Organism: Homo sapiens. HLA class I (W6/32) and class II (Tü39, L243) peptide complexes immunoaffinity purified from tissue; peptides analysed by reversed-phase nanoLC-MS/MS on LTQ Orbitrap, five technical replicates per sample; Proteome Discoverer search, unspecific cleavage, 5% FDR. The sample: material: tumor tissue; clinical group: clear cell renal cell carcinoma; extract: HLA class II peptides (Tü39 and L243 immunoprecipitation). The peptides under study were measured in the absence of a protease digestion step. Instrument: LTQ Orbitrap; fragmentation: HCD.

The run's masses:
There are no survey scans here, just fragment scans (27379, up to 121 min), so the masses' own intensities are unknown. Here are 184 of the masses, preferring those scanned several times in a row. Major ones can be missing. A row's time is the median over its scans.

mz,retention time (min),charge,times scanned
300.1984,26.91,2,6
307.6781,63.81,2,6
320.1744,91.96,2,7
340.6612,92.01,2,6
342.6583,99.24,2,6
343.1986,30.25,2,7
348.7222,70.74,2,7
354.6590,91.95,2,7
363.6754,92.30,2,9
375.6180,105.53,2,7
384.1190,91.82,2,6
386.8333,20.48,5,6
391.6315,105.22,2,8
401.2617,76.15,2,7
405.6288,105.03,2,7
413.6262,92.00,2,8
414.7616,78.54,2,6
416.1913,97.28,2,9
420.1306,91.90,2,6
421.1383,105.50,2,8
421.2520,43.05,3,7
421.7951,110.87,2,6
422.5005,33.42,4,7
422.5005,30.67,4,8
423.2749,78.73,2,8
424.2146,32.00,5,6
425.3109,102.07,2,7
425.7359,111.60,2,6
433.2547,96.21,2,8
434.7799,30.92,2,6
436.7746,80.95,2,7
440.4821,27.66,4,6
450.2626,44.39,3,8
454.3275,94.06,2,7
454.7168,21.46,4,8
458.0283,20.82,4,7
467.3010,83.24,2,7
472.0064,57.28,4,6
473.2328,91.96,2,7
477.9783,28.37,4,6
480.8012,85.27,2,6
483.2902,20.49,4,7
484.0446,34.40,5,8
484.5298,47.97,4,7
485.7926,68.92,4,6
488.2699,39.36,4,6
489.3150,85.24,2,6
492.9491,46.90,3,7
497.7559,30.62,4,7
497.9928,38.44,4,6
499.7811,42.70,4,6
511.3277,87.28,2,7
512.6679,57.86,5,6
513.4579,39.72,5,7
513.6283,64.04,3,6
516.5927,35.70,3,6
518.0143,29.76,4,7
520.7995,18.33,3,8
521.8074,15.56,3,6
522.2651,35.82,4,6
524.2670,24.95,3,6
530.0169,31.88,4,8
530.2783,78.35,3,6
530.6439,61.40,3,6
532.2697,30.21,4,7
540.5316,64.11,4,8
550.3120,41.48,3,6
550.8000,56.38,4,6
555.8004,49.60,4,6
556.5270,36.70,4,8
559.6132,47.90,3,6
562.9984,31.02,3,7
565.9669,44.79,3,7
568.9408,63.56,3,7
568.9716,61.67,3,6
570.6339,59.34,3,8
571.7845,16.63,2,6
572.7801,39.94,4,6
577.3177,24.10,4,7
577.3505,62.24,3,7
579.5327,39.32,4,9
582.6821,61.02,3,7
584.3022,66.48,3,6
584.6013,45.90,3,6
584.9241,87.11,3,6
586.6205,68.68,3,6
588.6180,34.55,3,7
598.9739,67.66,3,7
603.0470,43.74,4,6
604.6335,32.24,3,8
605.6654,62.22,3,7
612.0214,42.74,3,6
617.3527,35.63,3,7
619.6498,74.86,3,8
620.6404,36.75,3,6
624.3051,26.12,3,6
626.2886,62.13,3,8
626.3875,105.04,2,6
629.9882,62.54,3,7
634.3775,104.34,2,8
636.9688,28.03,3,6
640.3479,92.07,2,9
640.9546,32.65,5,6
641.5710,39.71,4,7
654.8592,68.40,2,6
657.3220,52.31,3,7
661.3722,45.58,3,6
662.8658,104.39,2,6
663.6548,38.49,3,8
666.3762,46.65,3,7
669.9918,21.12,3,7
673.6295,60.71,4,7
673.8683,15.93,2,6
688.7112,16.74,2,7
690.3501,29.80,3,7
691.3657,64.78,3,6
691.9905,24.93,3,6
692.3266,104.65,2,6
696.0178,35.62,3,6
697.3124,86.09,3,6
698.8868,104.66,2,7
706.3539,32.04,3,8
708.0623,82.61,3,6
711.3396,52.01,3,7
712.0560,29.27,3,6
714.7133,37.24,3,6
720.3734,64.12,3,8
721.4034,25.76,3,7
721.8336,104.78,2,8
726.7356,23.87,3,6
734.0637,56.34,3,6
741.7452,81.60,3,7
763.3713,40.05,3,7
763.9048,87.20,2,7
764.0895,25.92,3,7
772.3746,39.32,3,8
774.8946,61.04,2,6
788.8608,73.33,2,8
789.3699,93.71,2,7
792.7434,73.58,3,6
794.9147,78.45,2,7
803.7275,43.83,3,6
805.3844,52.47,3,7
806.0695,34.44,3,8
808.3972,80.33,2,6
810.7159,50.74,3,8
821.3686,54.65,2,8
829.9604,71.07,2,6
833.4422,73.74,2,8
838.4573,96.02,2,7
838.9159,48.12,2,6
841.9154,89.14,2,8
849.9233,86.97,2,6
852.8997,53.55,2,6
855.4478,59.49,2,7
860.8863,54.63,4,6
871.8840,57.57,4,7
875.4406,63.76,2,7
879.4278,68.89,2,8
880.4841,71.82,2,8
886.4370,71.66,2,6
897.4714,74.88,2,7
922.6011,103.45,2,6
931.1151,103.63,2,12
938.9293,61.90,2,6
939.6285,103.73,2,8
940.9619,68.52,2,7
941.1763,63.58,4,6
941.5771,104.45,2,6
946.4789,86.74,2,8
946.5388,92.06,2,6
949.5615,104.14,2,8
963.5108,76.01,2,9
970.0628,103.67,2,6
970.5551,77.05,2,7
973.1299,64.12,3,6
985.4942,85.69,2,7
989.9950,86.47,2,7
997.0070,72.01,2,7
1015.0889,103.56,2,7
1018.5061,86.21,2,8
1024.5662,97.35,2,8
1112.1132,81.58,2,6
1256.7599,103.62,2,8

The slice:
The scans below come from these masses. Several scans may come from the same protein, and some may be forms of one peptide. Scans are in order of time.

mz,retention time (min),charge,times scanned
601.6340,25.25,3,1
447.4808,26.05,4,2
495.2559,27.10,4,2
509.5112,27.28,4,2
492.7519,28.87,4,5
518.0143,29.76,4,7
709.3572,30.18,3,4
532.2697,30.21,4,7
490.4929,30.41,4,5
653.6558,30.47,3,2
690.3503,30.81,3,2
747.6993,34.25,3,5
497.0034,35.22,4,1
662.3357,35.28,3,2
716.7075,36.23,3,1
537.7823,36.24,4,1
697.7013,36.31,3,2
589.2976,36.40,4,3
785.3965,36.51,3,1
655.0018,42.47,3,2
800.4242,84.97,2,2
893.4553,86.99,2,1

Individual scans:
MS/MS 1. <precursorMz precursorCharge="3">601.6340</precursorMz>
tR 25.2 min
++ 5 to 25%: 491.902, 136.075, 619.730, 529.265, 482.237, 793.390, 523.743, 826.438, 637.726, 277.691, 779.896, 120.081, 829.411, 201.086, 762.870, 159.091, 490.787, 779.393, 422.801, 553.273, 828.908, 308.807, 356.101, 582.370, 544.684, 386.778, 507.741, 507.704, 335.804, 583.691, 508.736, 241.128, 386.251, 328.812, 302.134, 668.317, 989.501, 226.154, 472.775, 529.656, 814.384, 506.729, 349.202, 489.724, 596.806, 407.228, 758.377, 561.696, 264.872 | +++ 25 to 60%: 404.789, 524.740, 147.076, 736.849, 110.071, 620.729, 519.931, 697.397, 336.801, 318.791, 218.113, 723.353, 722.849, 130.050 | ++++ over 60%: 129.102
Sequence: TRKPVDEYKDCHLAQ
Conf.: firm
Identified fragments: 110.071 -> immonium H | 130.050 -> y1-NH3+ | 136.075 -> immonium Y | 147.076 -> y1+ | 201.086 -> y2-NH3+ | 218.113 -> y2+ | 241.128 -> b2-NH3+ | 349.202 -> b6++ | 356.101 -> internal-DCH | 386.251 -> b3+ | 582.370 -> b5+ | 668.317 -> b11++ | 697.397 -> b6+ | 736.849 -> b12++ | 793.390 -> b13++ | 814.384 -> y7+ | 826.438 -> b7+ | 828.908 -> b14++ | 829.411 -> b14++ isotope | 989.501 -> b8+

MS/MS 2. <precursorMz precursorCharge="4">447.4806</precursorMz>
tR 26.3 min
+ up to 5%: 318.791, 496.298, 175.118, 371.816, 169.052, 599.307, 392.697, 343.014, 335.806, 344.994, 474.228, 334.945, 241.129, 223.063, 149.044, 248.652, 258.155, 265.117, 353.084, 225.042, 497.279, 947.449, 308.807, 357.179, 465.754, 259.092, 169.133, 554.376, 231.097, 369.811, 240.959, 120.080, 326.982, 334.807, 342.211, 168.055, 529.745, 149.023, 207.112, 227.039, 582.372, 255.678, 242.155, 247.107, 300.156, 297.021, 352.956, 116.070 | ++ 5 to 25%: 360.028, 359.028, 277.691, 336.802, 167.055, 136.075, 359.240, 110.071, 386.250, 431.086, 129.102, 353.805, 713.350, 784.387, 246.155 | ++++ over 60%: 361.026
Sequence: TRKPVEEYANCHLAR
Conf.: firm
Identified fragments: 110.071 -> immonium H | 136.075 -> immonium Y | 175.118 -> y1+ | 241.129 -> b2-NH3+ | 242.155 -> b4++ | 246.155 -> y2+ | 248.652 -> y4++ | 258.155 -> b2+ | 300.156 -> y5++ | 342.211 -> y3-NH3+ | 357.179 -> y6++ | 359.240 -> y3+ | 386.250 -> b3+ | 392.697 -> y7++ | 474.228 -> y8++ | 496.298 -> y4+ | 529.745 -> y9-H2O++ | 554.376 -> a5+ | 582.372 -> b5+ | 599.307 -> y5+ | 713.350 -> y6+ | 784.387 -> y7+ | 947.449 -> y8+

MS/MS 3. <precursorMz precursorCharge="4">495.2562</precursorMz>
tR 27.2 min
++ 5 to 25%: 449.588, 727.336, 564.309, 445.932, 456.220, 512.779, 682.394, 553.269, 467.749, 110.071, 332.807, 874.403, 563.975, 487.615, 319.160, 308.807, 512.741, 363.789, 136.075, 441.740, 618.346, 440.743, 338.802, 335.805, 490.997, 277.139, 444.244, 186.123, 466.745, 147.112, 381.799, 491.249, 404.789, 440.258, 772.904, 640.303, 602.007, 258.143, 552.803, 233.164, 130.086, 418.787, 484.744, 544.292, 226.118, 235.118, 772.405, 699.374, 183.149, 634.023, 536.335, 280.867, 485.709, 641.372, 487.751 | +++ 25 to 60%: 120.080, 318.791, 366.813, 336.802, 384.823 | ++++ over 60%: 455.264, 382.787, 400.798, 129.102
Sequence: KDKSKEFQLFSSPHGKD
Conf.: good
Identified fragments: 110.071 -> immonium H | 120.080 -> immonium F | 226.118 -> b2-H2O+ | 277.139 -> y5++ | 319.160 -> y3+ | 456.220 -> y4+ | 487.751 -> b8-NH3++ | 490.997 -> prec-NH3++++ | 491.249 -> prec-NH3++++ isotope | 544.292 -> b9-NH3++ | 552.803 -> b9++ | 553.269 -> y5+ | 640.303 -> y6+ | 727.336 -> y7+ | 874.403 -> y8+

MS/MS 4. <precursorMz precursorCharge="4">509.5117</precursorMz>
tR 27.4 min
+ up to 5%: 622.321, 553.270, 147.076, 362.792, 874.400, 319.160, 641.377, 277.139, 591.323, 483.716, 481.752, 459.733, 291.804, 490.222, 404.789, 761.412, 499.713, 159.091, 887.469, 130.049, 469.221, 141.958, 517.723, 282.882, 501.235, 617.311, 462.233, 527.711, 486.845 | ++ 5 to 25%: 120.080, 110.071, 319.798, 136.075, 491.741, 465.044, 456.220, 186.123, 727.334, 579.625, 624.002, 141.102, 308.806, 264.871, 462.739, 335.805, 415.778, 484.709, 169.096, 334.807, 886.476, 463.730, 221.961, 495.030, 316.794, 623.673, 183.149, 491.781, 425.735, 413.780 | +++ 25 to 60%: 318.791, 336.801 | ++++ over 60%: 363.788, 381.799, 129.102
Relative to scan 3, the neutral mass is about 57.02 Da heavier. Recurring here: that scan's y3+, y4+, y5+, y5++, y7+ and y8+.
Sequence: GKDKSKEFQLFSSPHGKD
Conf.: good
Identified fragments: 110.071 -> immonium H | 120.080 -> immonium F | 169.096 -> b2-NH3+ | 186.123 -> b2+ | 277.139 -> y5++ | 319.160 -> y3+ | 456.220 -> y4+ | 553.270 -> y5+ | 617.311 -> y16+++ | 727.334 -> y7+ | 874.400 -> y8+

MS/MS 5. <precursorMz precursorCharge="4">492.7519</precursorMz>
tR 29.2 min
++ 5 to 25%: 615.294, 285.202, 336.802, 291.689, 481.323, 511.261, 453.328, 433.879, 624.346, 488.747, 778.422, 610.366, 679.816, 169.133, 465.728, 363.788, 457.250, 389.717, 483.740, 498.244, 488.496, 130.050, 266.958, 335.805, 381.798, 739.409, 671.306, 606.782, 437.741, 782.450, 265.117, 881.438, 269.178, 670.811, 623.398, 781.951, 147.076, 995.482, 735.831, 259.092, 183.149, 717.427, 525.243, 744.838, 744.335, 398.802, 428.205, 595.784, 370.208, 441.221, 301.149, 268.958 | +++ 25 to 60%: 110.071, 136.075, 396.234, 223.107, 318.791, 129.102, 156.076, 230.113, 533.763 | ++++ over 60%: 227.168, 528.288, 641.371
Sequence: RKPVEEYANCHLARAPN
Conf.: firm
Identified fragments: 110.071 -> immonium H | 136.075 -> immonium Y | 230.113 -> y2+ | 259.092 -> internal-EE | 285.202 -> b2+ | 301.149 -> y3+ | 370.208 -> b6++ | 389.717 -> y7++ | 396.234 -> internal-ARAP | 441.221 -> y8++ | 453.328 -> a4+ | 457.250 -> y4+ | 481.323 -> b4+ | 488.496 -> prec-NH3++++ | 488.747 -> prec-NH3++++ isotope | 498.244 -> y9++ | 511.261 -> y5-NH3+ | 528.288 -> y5+ | 533.763 -> y10++ | 595.784 -> b10++ | 606.782 -> y11-NH3++ | 610.366 -> b5+ | 615.294 -> y11++ | 624.346 -> y6-NH3+ | 641.371 -> y6+ | 670.811 -> y12-H2O++ | 671.306 -> y12-NH3++ | 679.816 -> y12++ | 739.409 -> b6+ | 744.335 -> y13++ | 744.838 -> y13++ isotope | 778.422 -> y7+ | 881.438 -> y8+ | 995.482 -> y9+

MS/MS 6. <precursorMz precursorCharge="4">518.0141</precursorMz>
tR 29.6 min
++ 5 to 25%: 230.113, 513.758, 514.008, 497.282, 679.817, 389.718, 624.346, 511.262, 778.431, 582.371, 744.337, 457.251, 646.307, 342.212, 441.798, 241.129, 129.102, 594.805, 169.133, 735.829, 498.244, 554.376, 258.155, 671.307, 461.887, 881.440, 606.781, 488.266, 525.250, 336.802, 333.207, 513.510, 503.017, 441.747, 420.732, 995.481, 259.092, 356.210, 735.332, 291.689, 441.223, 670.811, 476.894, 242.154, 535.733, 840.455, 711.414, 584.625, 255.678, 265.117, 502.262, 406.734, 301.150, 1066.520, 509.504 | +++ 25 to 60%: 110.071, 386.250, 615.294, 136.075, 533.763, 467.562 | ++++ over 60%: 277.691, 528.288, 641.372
Compared with scan 5, the neutral mass is about 101.05 Da heavier. Shared peaks include that scan's y8+, y8++, y9+, y9++, y10++, y11++, y12++ and y13++. Shifted by that mass, divided by the ion's charge: that scan's b2+ to 386.250 (b3+ here), b4+ to 582.371 (b5+ here), b5+ to 711.414 (b6+ here), b6+ to 840.455 (b7+ here), b6++ to 420.732 (b7++ here).
Sequence: TRKPVEEYANCHLARAPN
Conf.: firm
Identified fragments: 110.071 -> immonium H | 136.075 -> immonium Y | 230.113 -> y2+ | 241.129 -> b2-NH3+ | 242.154 -> b4++ | 258.155 -> b2+ | 259.092 -> internal-EE | 291.689 -> b5++ | 301.150 -> y3+ | 356.210 -> b6++ | 386.250 -> b3+ | 389.718 -> y7++ | 420.732 -> b7++ | 441.223 -> y8++ | 457.251 -> y4+ | 476.894 -> b12+++ | 498.244 -> y9++ | 502.262 -> b8++ | 511.262 -> y5-NH3+ | 513.510 -> prec-H2O++++ | 513.758 -> prec-NH3++++ | 514.008 -> prec-NH3++++ isotope | 525.250 -> y10-NH3++ | 528.288 -> y5+ | 533.763 -> y10++ | 554.376 -> a5+ | 582.371 -> b5+ | 594.805 -> b10++ | 606.781 -> y11-NH3++ | 615.294 -> y11++ | 624.346 -> y6-NH3+ | 641.372 -> y6+ | 646.307 -> b11++ | 670.811 -> y12-H2O++ | 671.307 -> y12-NH3++ | 679.817 -> y12++ | 711.414 -> b6+ | 735.332 -> y13-H2O++ | 735.829 -> y13-NH3++ | 744.337 -> y13++ | 778.431 -> y7+ | 840.455 -> b7+ | 881.440 -> y8+ | 995.481 -> y9+ | 1066.520 -> y10+

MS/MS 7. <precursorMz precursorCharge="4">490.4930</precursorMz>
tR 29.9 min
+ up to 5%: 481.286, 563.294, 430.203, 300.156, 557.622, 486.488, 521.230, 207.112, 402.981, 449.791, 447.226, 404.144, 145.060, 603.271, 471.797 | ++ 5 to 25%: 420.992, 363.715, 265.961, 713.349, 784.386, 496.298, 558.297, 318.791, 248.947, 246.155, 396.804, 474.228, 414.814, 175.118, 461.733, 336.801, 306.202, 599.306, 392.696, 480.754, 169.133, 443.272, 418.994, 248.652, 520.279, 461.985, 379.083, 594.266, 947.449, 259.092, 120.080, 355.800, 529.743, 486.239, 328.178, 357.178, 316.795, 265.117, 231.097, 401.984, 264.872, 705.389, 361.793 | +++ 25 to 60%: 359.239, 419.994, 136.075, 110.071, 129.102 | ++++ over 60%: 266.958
Relative to scan 2, this peptide measures about 172.05 Da heavier. Shared peaks include that scan's y5+, y5++, y6+, y6++, y7+, y7++, y8+ and y8++. Moved by the same mass, divided by the ion's charge: scan 2's b2+ to 430.203 (b4+ here), b3+ to 558.297 (b5+ here), b4++ to 328.178 (b6++ here).
Sequence: DGTRKPVEEYANCHLAR
Conf.: firm
Identified fragments: 110.071 -> immonium H | 136.075 -> immonium Y | 145.060 -> a2+ | 175.118 -> y1+ | 246.155 -> y2+ | 248.652 -> y4++ | 300.156 -> y5++ | 328.178 -> b6++ | 357.178 -> y6++ | 359.239 -> y3+ | 392.696 -> y7++ | 430.203 -> b4+ | 443.272 -> internal-GTRK | 461.733 -> y16++++ | 461.985 -> y16++++ isotope | 474.228 -> y8++ | 486.239 -> prec-NH3++++ | 486.488 -> prec-NH3++++ isotope | 496.298 -> y4+ | 529.743 -> y9-H2O++ | 558.297 -> b5+ | 594.266 -> y10-H2O++ | 599.306 -> y5+ | 603.271 -> y10++ | 713.349 -> y6+ | 784.386 -> y7+ | 947.449 -> y8+

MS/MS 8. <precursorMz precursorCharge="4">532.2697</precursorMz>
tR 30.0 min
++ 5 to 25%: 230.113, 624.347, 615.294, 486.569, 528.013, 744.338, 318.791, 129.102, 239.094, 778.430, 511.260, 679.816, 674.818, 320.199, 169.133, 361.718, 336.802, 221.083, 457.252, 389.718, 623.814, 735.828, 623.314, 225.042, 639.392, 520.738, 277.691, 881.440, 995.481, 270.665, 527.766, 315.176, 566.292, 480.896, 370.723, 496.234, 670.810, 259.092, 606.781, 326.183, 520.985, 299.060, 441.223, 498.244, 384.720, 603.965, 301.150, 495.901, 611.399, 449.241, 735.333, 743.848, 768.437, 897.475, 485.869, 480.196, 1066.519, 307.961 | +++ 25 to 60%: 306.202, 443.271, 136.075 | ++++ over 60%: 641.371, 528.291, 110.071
Relative to scan 6, the neutral mass is about 57.02 Da heavier. Recurring here: scan 6's y8+, y8++, y9+, y9++, y10+, y11++, y12++ and y13++. Shifted by that mass, divided by the ion's charge: that scan's b2+ to 315.176 (b3+ here), b3+ to 443.271 (b4+ here), b4++ to 270.665 (b5++ here), b5+ to 639.392 (b6+ here), b5++ to 320.199 (b6++ here).
Sequence: GTRKPVEEYANCHLARAPN
Conf.: firm
Identified fragments: 110.071 -> immonium H | 136.075 -> immonium Y | 230.113 -> y2+ | 259.092 -> internal-EE | 270.665 -> b5++ | 301.150 -> y3+ | 315.176 -> b3+ | 320.199 -> b6++ | 384.720 -> b7++ | 389.718 -> y7++ | 441.223 -> y8++ | 443.271 -> b4+ | 449.241 -> b8++ | 457.252 -> y4+ | 495.901 -> b13+++ | 496.234 -> b13+++ isotope | 498.244 -> y9++ | 511.260 -> y5-NH3+ | 527.766 -> prec-H2O++++ | 528.013 -> prec-NH3++++ | 528.291 -> y5+ | 566.292 -> b10++ | 606.781 -> y11-NH3++ | 611.399 -> a6+ | 615.294 -> y11++ | 623.314 -> b11++ | 623.814 -> b11++ isotope | 624.347 -> y6-NH3+ | 639.392 -> b6+ | 641.371 -> y6+ | 670.810 -> y12-H2O++ | 674.818 -> b12++ | 679.816 -> y12++ | 735.333 -> y13-H2O++ | 735.828 -> y13-NH3++ | 744.338 -> y13++ | 768.437 -> b7+ | 778.430 -> y7+ | 881.440 -> y8+ | 897.475 -> b8+ | 995.481 -> y9+ | 1066.519 -> y10+

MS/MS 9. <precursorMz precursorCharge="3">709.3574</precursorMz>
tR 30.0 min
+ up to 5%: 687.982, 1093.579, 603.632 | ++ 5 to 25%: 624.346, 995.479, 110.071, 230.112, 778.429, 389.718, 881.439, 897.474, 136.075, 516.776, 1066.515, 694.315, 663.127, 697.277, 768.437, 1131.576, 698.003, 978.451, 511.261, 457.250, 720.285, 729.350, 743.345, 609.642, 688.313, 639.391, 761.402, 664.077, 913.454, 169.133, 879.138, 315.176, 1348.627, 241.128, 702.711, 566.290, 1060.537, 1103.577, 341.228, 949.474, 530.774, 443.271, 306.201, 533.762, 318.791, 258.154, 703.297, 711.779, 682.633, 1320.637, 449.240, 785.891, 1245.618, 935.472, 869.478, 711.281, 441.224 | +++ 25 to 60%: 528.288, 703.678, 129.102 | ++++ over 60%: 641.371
The same neutral mass as scan 8, at another charge and at about the same time. Recurring here: scan 8's y5+, y6+, y7+, y7++, y8+, y8++, y9+ and y10+.
Sequence: GTRKPVEEYANCHLARAPN
Conf.: firm
Identified fragments: 110.071 -> immonium H | 136.075 -> immonium Y | 230.112 -> y2+ | 258.154 -> internal-TR | 315.176 -> b3+ | 341.228 -> internal-LAR | 389.718 -> y7++ | 441.224 -> y8++ | 443.271 -> b4+ | 449.240 -> b8++ | 457.250 -> y4+ | 511.261 -> y5-NH3+ | 528.288 -> y5+ | 530.774 -> b9++ | 533.762 -> y10++ | 566.290 -> b10++ | 624.346 -> y6-NH3+ | 639.391 -> b6+ | 641.371 -> y6+ | 703.678 -> prec-NH3+++ | 743.345 -> b13++ | 761.402 -> y7-NH3+ | 768.437 -> b7+ | 778.429 -> y7+ | 869.478 -> a8+ | 881.439 -> y8+ | 897.474 -> b8+ | 913.454 -> b16++ | 978.451 -> y9-NH3+ | 995.479 -> y9+ | 1060.537 -> b9+ | 1066.515 -> y10+ | 1103.577 -> a10+ | 1131.576 -> b10+ | 1245.618 -> b11+ | 1320.637 -> a12+ | 1348.627 -> b12+

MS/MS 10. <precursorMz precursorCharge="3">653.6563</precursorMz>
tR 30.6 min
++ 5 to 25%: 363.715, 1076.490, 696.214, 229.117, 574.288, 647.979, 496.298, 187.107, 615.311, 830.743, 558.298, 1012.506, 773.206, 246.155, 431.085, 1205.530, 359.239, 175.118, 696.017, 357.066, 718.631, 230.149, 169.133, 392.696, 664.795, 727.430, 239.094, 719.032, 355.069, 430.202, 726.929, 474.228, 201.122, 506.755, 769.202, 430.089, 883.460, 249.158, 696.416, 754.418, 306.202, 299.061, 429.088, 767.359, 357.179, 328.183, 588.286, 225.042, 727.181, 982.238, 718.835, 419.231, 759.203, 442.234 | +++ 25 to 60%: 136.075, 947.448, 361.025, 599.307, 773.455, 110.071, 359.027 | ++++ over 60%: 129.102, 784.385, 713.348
The same neutral mass as scan 7, in a different charge state. Recurring here: scan 7's y4+, y5+, y6+, y6++, y7+, y7++, y8+ and y8++.
Sequence: DGTRKPVEEYANCHLAR
Conf.: firm
Identified fragments: 110.071 -> immonium H | 136.075 -> immonium Y | 175.118 -> y1+ | 201.122 -> internal-VE-CO | 229.117 -> internal-VE | 246.155 -> y2+ | 328.183 -> b6++ | 357.179 -> y6++ | 359.239 -> y3+ | 392.696 -> y7++ | 430.202 -> b4+ | 442.234 -> b8++ | 474.228 -> y8++ | 496.298 -> y4+ | 506.755 -> b9++ | 558.298 -> b5+ | 588.286 -> b10++ | 599.307 -> y5+ | 615.311 -> y16+++ | 647.979 -> prec-NH3+++ | 713.348 -> y6+ | 754.418 -> b7+ | 767.359 -> y7-NH3+ | 784.385 -> y7+ | 883.460 -> b8+ | 947.448 -> y8+ | 1012.506 -> b9+ | 1076.490 -> y9+ | 1205.530 -> y10+

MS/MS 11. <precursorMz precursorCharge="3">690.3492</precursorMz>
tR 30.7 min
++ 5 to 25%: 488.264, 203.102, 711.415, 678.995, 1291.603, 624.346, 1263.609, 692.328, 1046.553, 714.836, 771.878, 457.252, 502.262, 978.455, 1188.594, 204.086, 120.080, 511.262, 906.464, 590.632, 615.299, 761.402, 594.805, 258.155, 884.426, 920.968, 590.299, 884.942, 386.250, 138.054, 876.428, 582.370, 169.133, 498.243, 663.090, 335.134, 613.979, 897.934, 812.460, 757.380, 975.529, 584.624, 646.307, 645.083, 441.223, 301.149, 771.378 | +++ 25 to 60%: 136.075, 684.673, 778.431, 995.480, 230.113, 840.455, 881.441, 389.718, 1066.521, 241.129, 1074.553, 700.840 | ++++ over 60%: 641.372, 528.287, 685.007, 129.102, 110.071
Same neutral mass as scan 6, at another charge. Recurring here: scan 6's y7+, y7++, y8+, y8++, y9+, y9++, y10+ and y11++.
Sequence: TRKPVEEYANCHLARAPN
Conf.: firm
Identified fragments: 110.071 -> immonium H | 136.075 -> immonium Y | 230.113 -> y2+ | 241.129 -> b2-NH3+ | 258.155 -> b2+ | 301.149 -> y3+ | 386.250 -> b3+ | 389.718 -> y7++ | 441.223 -> y8++ | 457.252 -> y4+ | 498.243 -> y9++ | 502.262 -> b8++ | 511.262 -> y5-NH3+ | 528.287 -> y5+ | 582.370 -> b5+ | 594.805 -> b10++ | 615.299 -> y11++ | 624.346 -> y6-NH3+ | 641.372 -> y6+ | 646.307 -> b11++ | 684.673 -> prec-NH3+++ | 685.007 -> prec-NH3+++ isotope | 711.415 -> b6+ | 714.836 -> b12++ | 761.402 -> y7-NH3+ | 771.378 -> b13++ | 771.878 -> b13++ isotope | 778.431 -> y7+ | 812.460 -> a7+ | 840.455 -> b7+ | 876.428 -> b15-NH3++ | 881.441 -> y8+ | 884.942 -> b15++ | 897.934 -> y16-NH3++ | 978.455 -> y9-NH3+ | 995.480 -> y9+ | 1046.553 -> a9+ | 1066.521 -> y10+ | 1074.553 -> b9+ | 1188.594 -> b10+ | 1263.609 -> a11+ | 1291.603 -> b11+

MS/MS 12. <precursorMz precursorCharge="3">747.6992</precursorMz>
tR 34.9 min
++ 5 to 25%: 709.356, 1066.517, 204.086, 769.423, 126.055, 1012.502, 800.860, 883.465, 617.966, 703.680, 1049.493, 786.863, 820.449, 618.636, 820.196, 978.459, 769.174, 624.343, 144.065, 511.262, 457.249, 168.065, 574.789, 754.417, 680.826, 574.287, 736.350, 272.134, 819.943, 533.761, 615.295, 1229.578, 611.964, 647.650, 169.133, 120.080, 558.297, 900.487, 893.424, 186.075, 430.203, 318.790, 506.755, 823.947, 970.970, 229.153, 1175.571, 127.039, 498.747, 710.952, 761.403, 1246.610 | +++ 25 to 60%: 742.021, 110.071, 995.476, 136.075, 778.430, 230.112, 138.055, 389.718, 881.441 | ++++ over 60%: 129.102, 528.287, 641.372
Compared with scan 9, this peptide measures about 115.03 Da heavier. Recurring here: scan 9's y5+, y6+, y7+, y7++, y8+, y9+, y10+ and y10++. Shifted by that mass: that scan's b3+ to 430.203 (b4+ here), b4+ to 558.297 (b5+ here), b6+ to 754.417 (b7+ here), b7+ to 883.465 (b8+ here), b8+ to 1012.502 (b9+ here).
Sequence: DGTRKPVEEYANCHLARAPN
Conf.: firm
Identified fragments: 110.071 -> immonium H | 136.075 -> immonium Y | 230.112 -> y2+ | 389.718 -> y7++ | 430.203 -> b4+ | 457.249 -> y4+ | 506.755 -> b9++ | 511.262 -> y5-NH3+ | 528.287 -> y5+ | 533.761 -> y10++ | 558.297 -> b5+ | 615.295 -> y11++ | 624.343 -> y6-NH3+ | 641.372 -> y6+ | 680.826 -> b12++ | 709.356 -> y19+++ | 742.021 -> prec-NH3+++ | 754.417 -> b7+ | 761.403 -> y7-NH3+ | 778.430 -> y7+ | 800.860 -> b14++ | 881.441 -> y8+ | 883.465 -> b8+ | 970.970 -> b17++ | 978.459 -> y9-NH3+ | 995.476 -> y9+ | 1012.502 -> b9+ | 1049.493 -> y10-NH3+ | 1066.517 -> y10+ | 1175.571 -> b10+ | 1229.578 -> y11+ | 1246.610 -> b11+

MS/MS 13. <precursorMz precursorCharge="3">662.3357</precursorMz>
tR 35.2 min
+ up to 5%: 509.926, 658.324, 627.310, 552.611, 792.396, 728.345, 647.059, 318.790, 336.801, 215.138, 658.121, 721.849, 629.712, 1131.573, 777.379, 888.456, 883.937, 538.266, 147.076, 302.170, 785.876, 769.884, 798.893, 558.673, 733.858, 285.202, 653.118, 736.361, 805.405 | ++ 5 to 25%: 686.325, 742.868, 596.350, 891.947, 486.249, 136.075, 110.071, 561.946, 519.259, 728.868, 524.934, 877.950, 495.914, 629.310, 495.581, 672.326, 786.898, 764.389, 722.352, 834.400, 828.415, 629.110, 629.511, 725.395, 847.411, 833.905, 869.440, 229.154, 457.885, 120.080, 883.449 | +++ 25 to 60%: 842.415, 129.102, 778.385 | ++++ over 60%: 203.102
Sequence: RKPVDEYKDCHLAQVPS
Conf.: firm
Identified fragments: 110.071 -> immonium H | 136.075 -> immonium Y | 203.102 -> y2+ | 285.202 -> b2+ | 302.170 -> y3+ | 596.350 -> b5+ | 686.325 -> b11++ | 725.395 -> b6+ | 733.858 -> b12-H2O++ | 742.868 -> b12++ | 778.385 -> b13++ | 833.905 -> b14-NH3++ | 834.400 -> b14-NH3++ isotope | 842.415 -> b14++ | 888.456 -> b7+ | 891.947 -> b15++ | 1131.573 -> b9+

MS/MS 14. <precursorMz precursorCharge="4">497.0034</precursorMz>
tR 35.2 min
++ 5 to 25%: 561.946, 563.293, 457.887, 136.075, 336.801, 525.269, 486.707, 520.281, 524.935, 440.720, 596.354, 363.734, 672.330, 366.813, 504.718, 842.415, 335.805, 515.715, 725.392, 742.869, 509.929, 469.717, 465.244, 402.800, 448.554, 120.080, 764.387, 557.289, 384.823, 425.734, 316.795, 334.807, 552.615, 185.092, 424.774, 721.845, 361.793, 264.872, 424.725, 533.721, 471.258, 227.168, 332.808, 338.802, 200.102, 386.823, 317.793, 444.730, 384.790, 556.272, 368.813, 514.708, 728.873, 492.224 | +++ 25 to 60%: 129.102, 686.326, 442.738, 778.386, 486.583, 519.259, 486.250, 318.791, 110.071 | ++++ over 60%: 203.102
Same neutral mass as scan 13, in a different charge state and at about the same time. The peaks in common include scan 13's b5+, b6+, b11++, b12++, b13++, b14++ and y2+.
Sequence: RKPVDEYKDCHLAQVPS
Conf.: firm
Identified fragments: 110.071 -> immonium H | 136.075 -> immonium Y | 185.092 -> y2-H2O+ | 203.102 -> y2+ | 444.730 -> b7++ | 457.887 -> b11+++ | 519.259 -> b13+++ | 557.289 -> b9-H2O++ | 561.946 -> b14+++ | 596.354 -> b5+ | 686.326 -> b11++ | 725.392 -> b6+ | 742.869 -> b12++ | 778.386 -> b13++ | 842.415 -> b14++

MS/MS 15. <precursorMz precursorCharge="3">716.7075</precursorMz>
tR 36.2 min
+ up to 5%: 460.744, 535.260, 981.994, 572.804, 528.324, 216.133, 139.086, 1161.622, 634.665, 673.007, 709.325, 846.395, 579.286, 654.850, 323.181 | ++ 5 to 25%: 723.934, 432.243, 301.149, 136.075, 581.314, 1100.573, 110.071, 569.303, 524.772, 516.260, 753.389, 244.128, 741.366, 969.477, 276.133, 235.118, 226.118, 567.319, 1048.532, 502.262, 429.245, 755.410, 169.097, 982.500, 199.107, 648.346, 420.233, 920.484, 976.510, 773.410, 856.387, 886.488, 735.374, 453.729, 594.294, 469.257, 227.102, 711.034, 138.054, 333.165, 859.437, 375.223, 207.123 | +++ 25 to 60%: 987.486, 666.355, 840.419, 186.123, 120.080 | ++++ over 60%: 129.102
Against scan 4, this peptide measures about 113.08 Da heavier. The peaks in common include scan 4's b2+. Shifted by that mass: that scan's y3+ to 432.243 (y4+ here), y4+ to 569.303 (y5+ here), y5+ to 666.355 (y6+ here), y7+ to 840.419 (y8+ here), y8+ to 987.486 (y9+ here).
Sequence: GKDKSKEFQLFSSPHGKDL
Conf.: firm
Identified fragments: 110.071 -> immonium H | 120.080 -> immonium F | 169.097 -> b2-NH3+ | 186.123 -> b2+ | 207.123 -> internal-PH-CO | 216.133 -> internal-KS | 235.118 -> internal-PH | 244.128 -> internal-KD | 276.133 -> internal-FQ | 301.149 -> b3+ | 323.181 -> internal-HGK | 375.223 -> y3+ | 420.233 -> internal-PHGK | 429.245 -> b4+ | 432.243 -> y4+ | 460.744 -> b8++ | 516.260 -> b9-NH3++ | 524.772 -> b9++ | 535.260 -> internal-PHGKD | 569.303 -> y5+ | 572.804 -> b10-NH3++ | 581.314 -> b10++ | 648.346 -> y6-H2O+ | 654.850 -> b11++ | 666.355 -> y6+ | 711.034 -> prec-NH3+++ | 735.374 -> y7-H2O+ | 753.389 -> y7+ | 755.410 -> b7-H2O+ | 773.410 -> b7+ | 840.419 -> y8+ | 920.484 -> b8+ | 969.477 -> y9-H2O+ | 981.994 -> y17++ | 982.500 -> y17++ isotope | 987.486 -> y9+ | 1048.532 -> b9+ | 1100.573 -> y10+ | 1161.622 -> b10+

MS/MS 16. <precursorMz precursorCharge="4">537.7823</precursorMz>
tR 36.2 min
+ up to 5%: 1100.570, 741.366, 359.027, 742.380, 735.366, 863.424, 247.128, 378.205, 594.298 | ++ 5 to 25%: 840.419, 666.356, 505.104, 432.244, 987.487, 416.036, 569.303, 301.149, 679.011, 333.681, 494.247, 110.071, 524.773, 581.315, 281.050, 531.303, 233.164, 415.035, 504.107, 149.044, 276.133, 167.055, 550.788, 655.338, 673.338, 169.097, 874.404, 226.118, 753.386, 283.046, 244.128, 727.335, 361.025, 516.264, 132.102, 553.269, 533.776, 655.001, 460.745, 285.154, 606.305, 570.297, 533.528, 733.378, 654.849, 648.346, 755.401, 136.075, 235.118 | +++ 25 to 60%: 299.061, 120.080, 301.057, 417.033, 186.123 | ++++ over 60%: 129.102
Same neutral mass as scan 15, at another charge and at about the same time. Shared peaks include scan 15's b11++, y4+, y5+, y6+, y7+, y8+, y9+ and y10+.
Sequence: GKDKSKEFQLFSSPHGKDL
Conf.: firm
Identified fragments: 110.071 -> immonium H | 120.080 -> immonium F | 132.102 -> y1+ | 169.097 -> b2-NH3+ | 186.123 -> b2+ | 235.118 -> internal-PH | 244.128 -> internal-KD | 247.128 -> y2+ | 276.133 -> internal-FQ | 285.154 -> y5++ | 301.149 -> b3+ | 333.681 -> y6++ | 378.205 -> b7-H2O++ | 432.244 -> y4+ | 460.745 -> b8++ | 494.247 -> y9++ | 516.264 -> b9-NH3++ | 524.773 -> b9++ | 533.528 -> prec-NH3++++ | 533.776 -> prec-NH3++++ isotope | 550.788 -> y10++ | 569.303 -> y5+ | 581.315 -> b10++ | 606.305 -> y11-NH3++ | 648.346 -> y6-H2O+ | 654.849 -> b11++ | 655.001 -> y17+++ | 655.338 -> y17+++ isotope | 666.356 -> y6+ | 753.386 -> y7+ | 755.401 -> b7-H2O+ | 840.419 -> y8+ | 987.487 -> y9+ | 1100.570 -> y10+

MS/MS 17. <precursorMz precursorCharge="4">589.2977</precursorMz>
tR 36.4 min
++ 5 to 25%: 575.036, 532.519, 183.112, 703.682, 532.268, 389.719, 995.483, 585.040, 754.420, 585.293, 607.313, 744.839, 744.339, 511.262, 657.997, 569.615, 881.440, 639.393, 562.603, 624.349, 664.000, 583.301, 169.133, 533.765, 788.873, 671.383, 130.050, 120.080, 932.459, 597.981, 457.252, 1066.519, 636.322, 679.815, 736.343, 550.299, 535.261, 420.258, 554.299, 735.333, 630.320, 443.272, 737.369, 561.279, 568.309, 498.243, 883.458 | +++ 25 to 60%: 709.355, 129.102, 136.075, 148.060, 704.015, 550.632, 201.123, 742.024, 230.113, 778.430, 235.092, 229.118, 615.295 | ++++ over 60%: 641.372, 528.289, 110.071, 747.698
Relative to scan 12, this peptide measures about 113.09 Da heavier. Recurring here: scan 12's y7+, y7++, y8+, y9+, y10+, y10++, y11++ and y19+++. Shifted by that mass, divided by the ion's charge: that scan's b5+ to 671.383 (b6+ here), b12++ to 737.369 (b13++ here).
Sequence: LDGTRKPVEEYANCHLARAPN
Conf.: firm
Identified fragments: 110.071 -> immonium H | 136.075 -> immonium Y | 201.123 -> a2+ | 229.118 -> b2+ | 230.113 -> y2+ | 389.719 -> y7++ | 443.272 -> internal-GTRK | 457.252 -> y4+ | 498.243 -> y9++ | 511.262 -> y5-NH3+ | 528.289 -> y5+ | 532.268 -> y19++++ | 532.519 -> y19++++ isotope | 533.765 -> y10++ | 585.040 -> prec-NH3++++ | 585.293 -> prec-NH3++++ isotope | 615.295 -> y11++ | 624.349 -> y6-NH3+ | 636.322 -> b11-NH3++ | 641.372 -> y6+ | 671.383 -> b6+ | 679.815 -> y12++ | 709.355 -> y19+++ | 735.333 -> y13-H2O++ | 737.369 -> b13++ | 744.339 -> y13++ | 744.839 -> y13++ isotope | 747.698 -> y20+++ | 778.430 -> y7+ | 788.873 -> b14++ | 881.440 -> y8+ | 995.483 -> y9+ | 1066.519 -> y10+

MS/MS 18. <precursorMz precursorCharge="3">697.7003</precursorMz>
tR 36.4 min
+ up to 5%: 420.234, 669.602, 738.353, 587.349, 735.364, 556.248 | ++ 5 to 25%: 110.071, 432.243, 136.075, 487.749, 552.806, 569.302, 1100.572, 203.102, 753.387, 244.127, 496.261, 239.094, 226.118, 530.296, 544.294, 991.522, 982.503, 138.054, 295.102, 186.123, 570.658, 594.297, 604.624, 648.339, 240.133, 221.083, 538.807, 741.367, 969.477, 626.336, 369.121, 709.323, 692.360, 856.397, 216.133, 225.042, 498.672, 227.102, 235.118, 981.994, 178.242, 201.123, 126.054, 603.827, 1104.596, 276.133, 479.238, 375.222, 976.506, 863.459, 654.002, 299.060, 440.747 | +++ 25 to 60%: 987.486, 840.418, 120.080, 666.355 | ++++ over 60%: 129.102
Relative to scan 16, this peptide measures about 57.02 Da lighter. Shared peaks include scan 16's y4+, y5+, y6+, y7+, y8+, y9+ and y10+. Shifted by that mass, divided by the ion's charge: that scan's b3+ to 244.127 (b2+ here), b9++ to 496.261 (b8++ here), b10++ to 552.806 (b9++ here), b11++ to 626.336 (b10++ here).
Sequence: KDKSKEFQLFSSPHGKDL
Conf.: firm
Identified fragments: 110.071 -> immonium H | 120.080 -> immonium F | 186.123 -> internal-GK | 216.133 -> a2+ | 226.118 -> b2-H2O+ | 227.102 -> b2-NH3+ | 235.118 -> internal-PH | 244.127 -> b2+ | 276.133 -> internal-FQ | 375.222 -> y3+ | 420.234 -> internal-PHGK | 432.243 -> y4+ | 487.749 -> b8-NH3++ | 496.261 -> b8++ | 544.294 -> b9-NH3++ | 552.806 -> b9++ | 569.302 -> y5+ | 587.349 -> b5+ | 626.336 -> b10++ | 648.339 -> y6-H2O+ | 666.355 -> y6+ | 753.387 -> y7+ | 840.418 -> y8+ | 863.459 -> b7+ | 969.477 -> y9-H2O+ | 981.994 -> y17++ | 982.503 -> y17++ isotope | 987.486 -> y9+ | 991.522 -> b8+ | 1100.572 -> y10+ | 1104.596 -> b9+

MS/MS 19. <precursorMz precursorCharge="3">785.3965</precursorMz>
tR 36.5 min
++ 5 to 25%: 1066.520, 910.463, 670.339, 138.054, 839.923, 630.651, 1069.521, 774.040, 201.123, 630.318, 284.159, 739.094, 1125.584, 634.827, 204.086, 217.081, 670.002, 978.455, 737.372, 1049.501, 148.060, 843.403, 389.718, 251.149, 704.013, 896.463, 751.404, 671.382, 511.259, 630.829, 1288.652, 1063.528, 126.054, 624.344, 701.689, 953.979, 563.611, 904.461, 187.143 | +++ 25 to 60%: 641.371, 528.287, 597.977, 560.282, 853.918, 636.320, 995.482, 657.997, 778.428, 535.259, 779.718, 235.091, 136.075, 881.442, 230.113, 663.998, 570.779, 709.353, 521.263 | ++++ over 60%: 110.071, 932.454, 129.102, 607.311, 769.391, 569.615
The same neutral mass as scan 17, at another charge and at about the same time. The peaks in common include that scan's y5+, y6+, y7+, y7++, y8+, y9+, y10+ and y19+++.
Sequence: LDGTRKPVEEYANCHLARAPN
Conf.: firm
Identified fragments: 110.071 -> immonium H | 136.075 -> immonium Y | 201.123 -> a2+ | 230.113 -> y2+ | 389.718 -> y7++ | 511.259 -> y5-NH3+ | 528.287 -> y5+ | 624.344 -> y6-NH3+ | 636.320 -> b11-NH3++ | 641.371 -> y6+ | 671.382 -> b6+ | 709.353 -> y19+++ | 737.372 -> b13++ | 751.404 -> b7-NH3+ | 778.428 -> y7+ | 779.718 -> prec-NH3+++ | 881.442 -> y8+ | 978.455 -> y9-NH3+ | 995.482 -> y9+ | 1049.501 -> y10-NH3+ | 1063.528 -> y19++ | 1066.520 -> y10+ | 1125.584 -> b10+ | 1288.652 -> b11+

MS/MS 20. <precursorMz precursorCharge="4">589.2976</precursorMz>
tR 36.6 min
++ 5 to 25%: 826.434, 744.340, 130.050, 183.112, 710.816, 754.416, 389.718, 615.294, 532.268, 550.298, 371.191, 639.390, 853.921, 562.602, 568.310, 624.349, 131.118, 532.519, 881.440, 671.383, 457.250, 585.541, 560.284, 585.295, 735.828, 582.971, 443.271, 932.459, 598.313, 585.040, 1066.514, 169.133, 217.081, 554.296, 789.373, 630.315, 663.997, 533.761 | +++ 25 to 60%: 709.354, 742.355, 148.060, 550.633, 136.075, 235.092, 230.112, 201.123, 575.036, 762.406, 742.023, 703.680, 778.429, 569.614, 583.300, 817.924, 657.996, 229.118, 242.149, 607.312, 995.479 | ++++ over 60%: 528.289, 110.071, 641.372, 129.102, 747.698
The same precursor as scan 17 and at about the same time. Shared peaks include scan 17's y9+, y10+, y10++, y11++, y13++, y19+++, y19++++ and y20+++.
Sequence: LDGTRKPVEEYANCHLARAPN
Conf.: firm
Identified fragments: 110.071 -> immonium H | 136.075 -> immonium Y | 201.123 -> a2+ | 229.118 -> b2+ | 230.112 -> y2+ | 389.718 -> y7++ | 443.271 -> internal-GTRK | 457.250 -> y4+ | 528.289 -> y5+ | 532.268 -> y19++++ | 532.519 -> y19++++ isotope | 533.761 -> y10++ | 554.296 -> b10-H2O++ | 585.040 -> prec-NH3++++ | 585.295 -> prec-NH3++++ isotope | 585.541 -> prec-NH3++++ 2nd isotope | 615.294 -> y11++ | 624.349 -> y6-NH3+ | 641.372 -> y6+ | 671.383 -> b6+ | 709.354 -> y19+++ | 735.828 -> y13-NH3++ | 744.340 -> y13++ | 747.698 -> y20+++ | 778.429 -> y7+ | 881.440 -> y8+ | 995.479 -> y9+ | 1066.514 -> y10+

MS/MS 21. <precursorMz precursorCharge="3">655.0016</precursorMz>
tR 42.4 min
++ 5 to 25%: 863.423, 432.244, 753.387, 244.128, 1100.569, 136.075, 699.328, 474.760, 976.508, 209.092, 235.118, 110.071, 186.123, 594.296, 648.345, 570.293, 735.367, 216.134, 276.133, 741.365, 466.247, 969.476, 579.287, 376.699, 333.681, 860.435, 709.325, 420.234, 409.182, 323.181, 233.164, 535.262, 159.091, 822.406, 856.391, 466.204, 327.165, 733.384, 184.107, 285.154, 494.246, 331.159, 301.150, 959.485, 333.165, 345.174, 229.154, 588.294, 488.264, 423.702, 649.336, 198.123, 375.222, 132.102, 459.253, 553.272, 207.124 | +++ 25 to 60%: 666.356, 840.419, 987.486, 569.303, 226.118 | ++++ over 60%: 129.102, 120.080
Relative to scan 18, the neutral mass is about 128.10 Da lighter. Shared peaks include scan 18's y3+, y4+, y5+, y6+, y7+, y8+, y9+ and y10+. Moved by the same mass: that scan's b5+ to 459.253 (b4+ here), b7+ to 735.367 (b6+ here), b8+ to 863.423 (b7+ here), b9+ to 976.508 (b8+ here).
Sequence: DKSKEFQLFSSPHGKDL
Conf.: firm
Identified fragments: 110.071 -> immonium H | 120.080 -> immonium F | 132.102 -> y1+ | 186.123 -> internal-GK | 207.124 -> internal-PH-CO | 216.134 -> a2+ | 226.118 -> b2-H2O+ | 235.118 -> internal-PH | 244.128 -> b2+ | 276.133 -> internal-FQ | 285.154 -> y5++ | 301.150 -> internal-GKD | 323.181 -> internal-HGK | 327.165 -> internal-SKE-H2O | 331.159 -> b3+ | 333.681 -> y6++ | 345.174 -> internal-SKE | 375.222 -> y3+ | 409.182 -> internal-SSPH | 420.234 -> internal-PHGK | 423.702 -> b7-NH3++ | 432.244 -> y4+ | 459.253 -> b4+ | 494.246 -> y9++ | 535.262 -> internal-PHGKD | 569.303 -> y5+ | 588.294 -> b5+ | 648.345 -> y6-H2O+ | 666.356 -> y6+ | 735.367 -> b6+ | 753.387 -> y7+ | 822.406 -> y8-H2O+ | 840.419 -> y8+ | 860.435 -> y15++ | 863.423 -> b7+ | 959.485 -> b8-NH3+ | 969.476 -> y9-H2O+ | 976.508 -> b8+ | 987.486 -> y9+ | 1100.569 -> y10+

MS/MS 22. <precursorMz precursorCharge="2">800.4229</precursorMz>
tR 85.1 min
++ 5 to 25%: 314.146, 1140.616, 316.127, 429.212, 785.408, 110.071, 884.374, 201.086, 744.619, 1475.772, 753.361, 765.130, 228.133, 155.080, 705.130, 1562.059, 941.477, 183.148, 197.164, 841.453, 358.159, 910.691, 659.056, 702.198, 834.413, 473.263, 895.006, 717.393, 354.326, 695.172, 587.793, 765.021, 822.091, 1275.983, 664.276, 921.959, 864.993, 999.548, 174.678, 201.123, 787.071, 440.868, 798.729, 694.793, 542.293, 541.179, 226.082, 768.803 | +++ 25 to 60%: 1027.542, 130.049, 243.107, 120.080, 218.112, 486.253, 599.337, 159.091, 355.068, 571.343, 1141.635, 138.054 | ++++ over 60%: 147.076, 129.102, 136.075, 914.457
Sequence: KEDLIWELLNQAQ
Conf.: firm
Identified fragments: 130.049 -> y1-NH3+ | 147.076 -> y1+ | 159.091 -> immonium W | 201.086 -> y2-NH3+ | 218.112 -> y2+ | 314.146 -> internal-NQA | 358.159 -> internal-EDL | 429.212 -> internal-IWE | 486.253 -> b4+ | 542.293 -> internal-LIWE | 571.343 -> a5+ | 599.337 -> b5+ | 785.408 -> b6+ | 914.457 -> b7+ | 999.548 -> a8+ | 1027.542 -> b8+ | 1140.616 -> b9+

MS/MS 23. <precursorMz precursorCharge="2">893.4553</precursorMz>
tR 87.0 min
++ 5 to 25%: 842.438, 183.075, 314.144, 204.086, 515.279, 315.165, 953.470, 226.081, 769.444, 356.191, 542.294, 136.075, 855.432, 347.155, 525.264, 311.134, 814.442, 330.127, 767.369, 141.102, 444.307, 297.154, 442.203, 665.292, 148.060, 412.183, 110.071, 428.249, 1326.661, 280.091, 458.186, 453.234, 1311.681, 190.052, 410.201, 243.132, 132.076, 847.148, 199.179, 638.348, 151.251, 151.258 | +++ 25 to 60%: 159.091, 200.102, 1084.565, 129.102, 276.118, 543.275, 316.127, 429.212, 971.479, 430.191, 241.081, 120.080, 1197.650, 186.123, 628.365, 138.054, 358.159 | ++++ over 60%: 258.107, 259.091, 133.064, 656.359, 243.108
Sequence: GKEDLIWELLNQAQE
Conf.: firm
Identified fragments: 148.060 -> y1+ | 159.091 -> immonium W | 186.123 -> b2+ | 200.102 -> internal-QA | 243.108 -> internal-NQ | 243.132 -> internal-EL | 258.107 -> y2-H2O+ | 259.091 -> y2-NH3+ | 276.118 -> y2+ | 297.154 -> b3-H2O+ | 314.144 -> internal-NQA | 315.165 -> b3+ | 316.127 -> internal-WE | 330.127 -> y3-NH3+ | 347.155 -> y3+ | 356.191 -> internal-LNQ | 358.159 -> internal-EDL | 412.183 -> b4-H2O+ | 429.212 -> internal-IWE | 430.191 -> b4+ | 442.203 -> internal-NQAQ | 458.186 -> y4-NH3+ | 515.279 -> a5+ | 525.264 -> b5-H2O+ | 542.294 -> internal-LIWE | 543.275 -> b5+ | 628.365 -> a6+ | 638.348 -> b6-H2O+ | 656.359 -> b6+ | 814.442 -> a7+ | 842.438 -> b7+ | 953.470 -> b8-H2O+ | 971.479 -> b8+ | 1084.565 -> b9+ | 1197.650 -> b10+ | 1311.681 -> b11+

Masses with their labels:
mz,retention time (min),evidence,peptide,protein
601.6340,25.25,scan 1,TRKPVDEYKDCHLAQ,TF
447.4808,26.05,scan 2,TRKPVEEYANCHLAR,TF
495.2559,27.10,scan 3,KDKSKEFQLFSSPHGKD,TF
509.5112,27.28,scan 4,GKDKSKEFQLFSSPHGKD,TF
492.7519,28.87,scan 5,RKPVEEYANCHLARAPN,TF
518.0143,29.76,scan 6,TRKPVEEYANCHLARAPN,TF
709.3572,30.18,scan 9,GTRKPVEEYANCHLARAPN,TF
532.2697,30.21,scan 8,GTRKPVEEYANCHLARAPN,TF
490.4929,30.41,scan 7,DGTRKPVEEYANCHLAR,TF
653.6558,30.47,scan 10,DGTRKPVEEYANCHLAR,TF
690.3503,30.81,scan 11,TRKPVEEYANCHLARAPN,TF
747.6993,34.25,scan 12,DGTRKPVEEYANCHLARAPN,TF
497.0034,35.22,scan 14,RKPVDEYKDCHLAQVPS,TF
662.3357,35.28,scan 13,RKPVDEYKDCHLAQVPS,TF
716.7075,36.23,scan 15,GKDKSKEFQLFSSPHGKDL,TF
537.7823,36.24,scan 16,GKDKSKEFQLFSSPHGKDL,TF
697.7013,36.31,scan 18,KDKSKEFQLFSSPHGKDL,TF
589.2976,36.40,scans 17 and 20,LDGTRKPVEEYANCHLARAPN,TF
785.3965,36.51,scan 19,LDGTRKPVEEYANCHLARAPN,TF
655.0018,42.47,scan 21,DKSKEFQLFSSPHGKDL,TF
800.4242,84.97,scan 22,KEDLIWELLNQAQ,TF
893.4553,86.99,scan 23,GKEDLIWELLNQAQE,TF

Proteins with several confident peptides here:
- Scans 1, 2, 3, 4, 5, 6, 7, 8, 9, 10, 11, 12, 13, 14, 15, 16, 17, 18, 19, 20, 21, 22 and 23: 16 peptides of Serotransferrin (TF, P02787). These scans cover residues 250-267, 277-291, 294-312 and 583-603 of its 698 residues.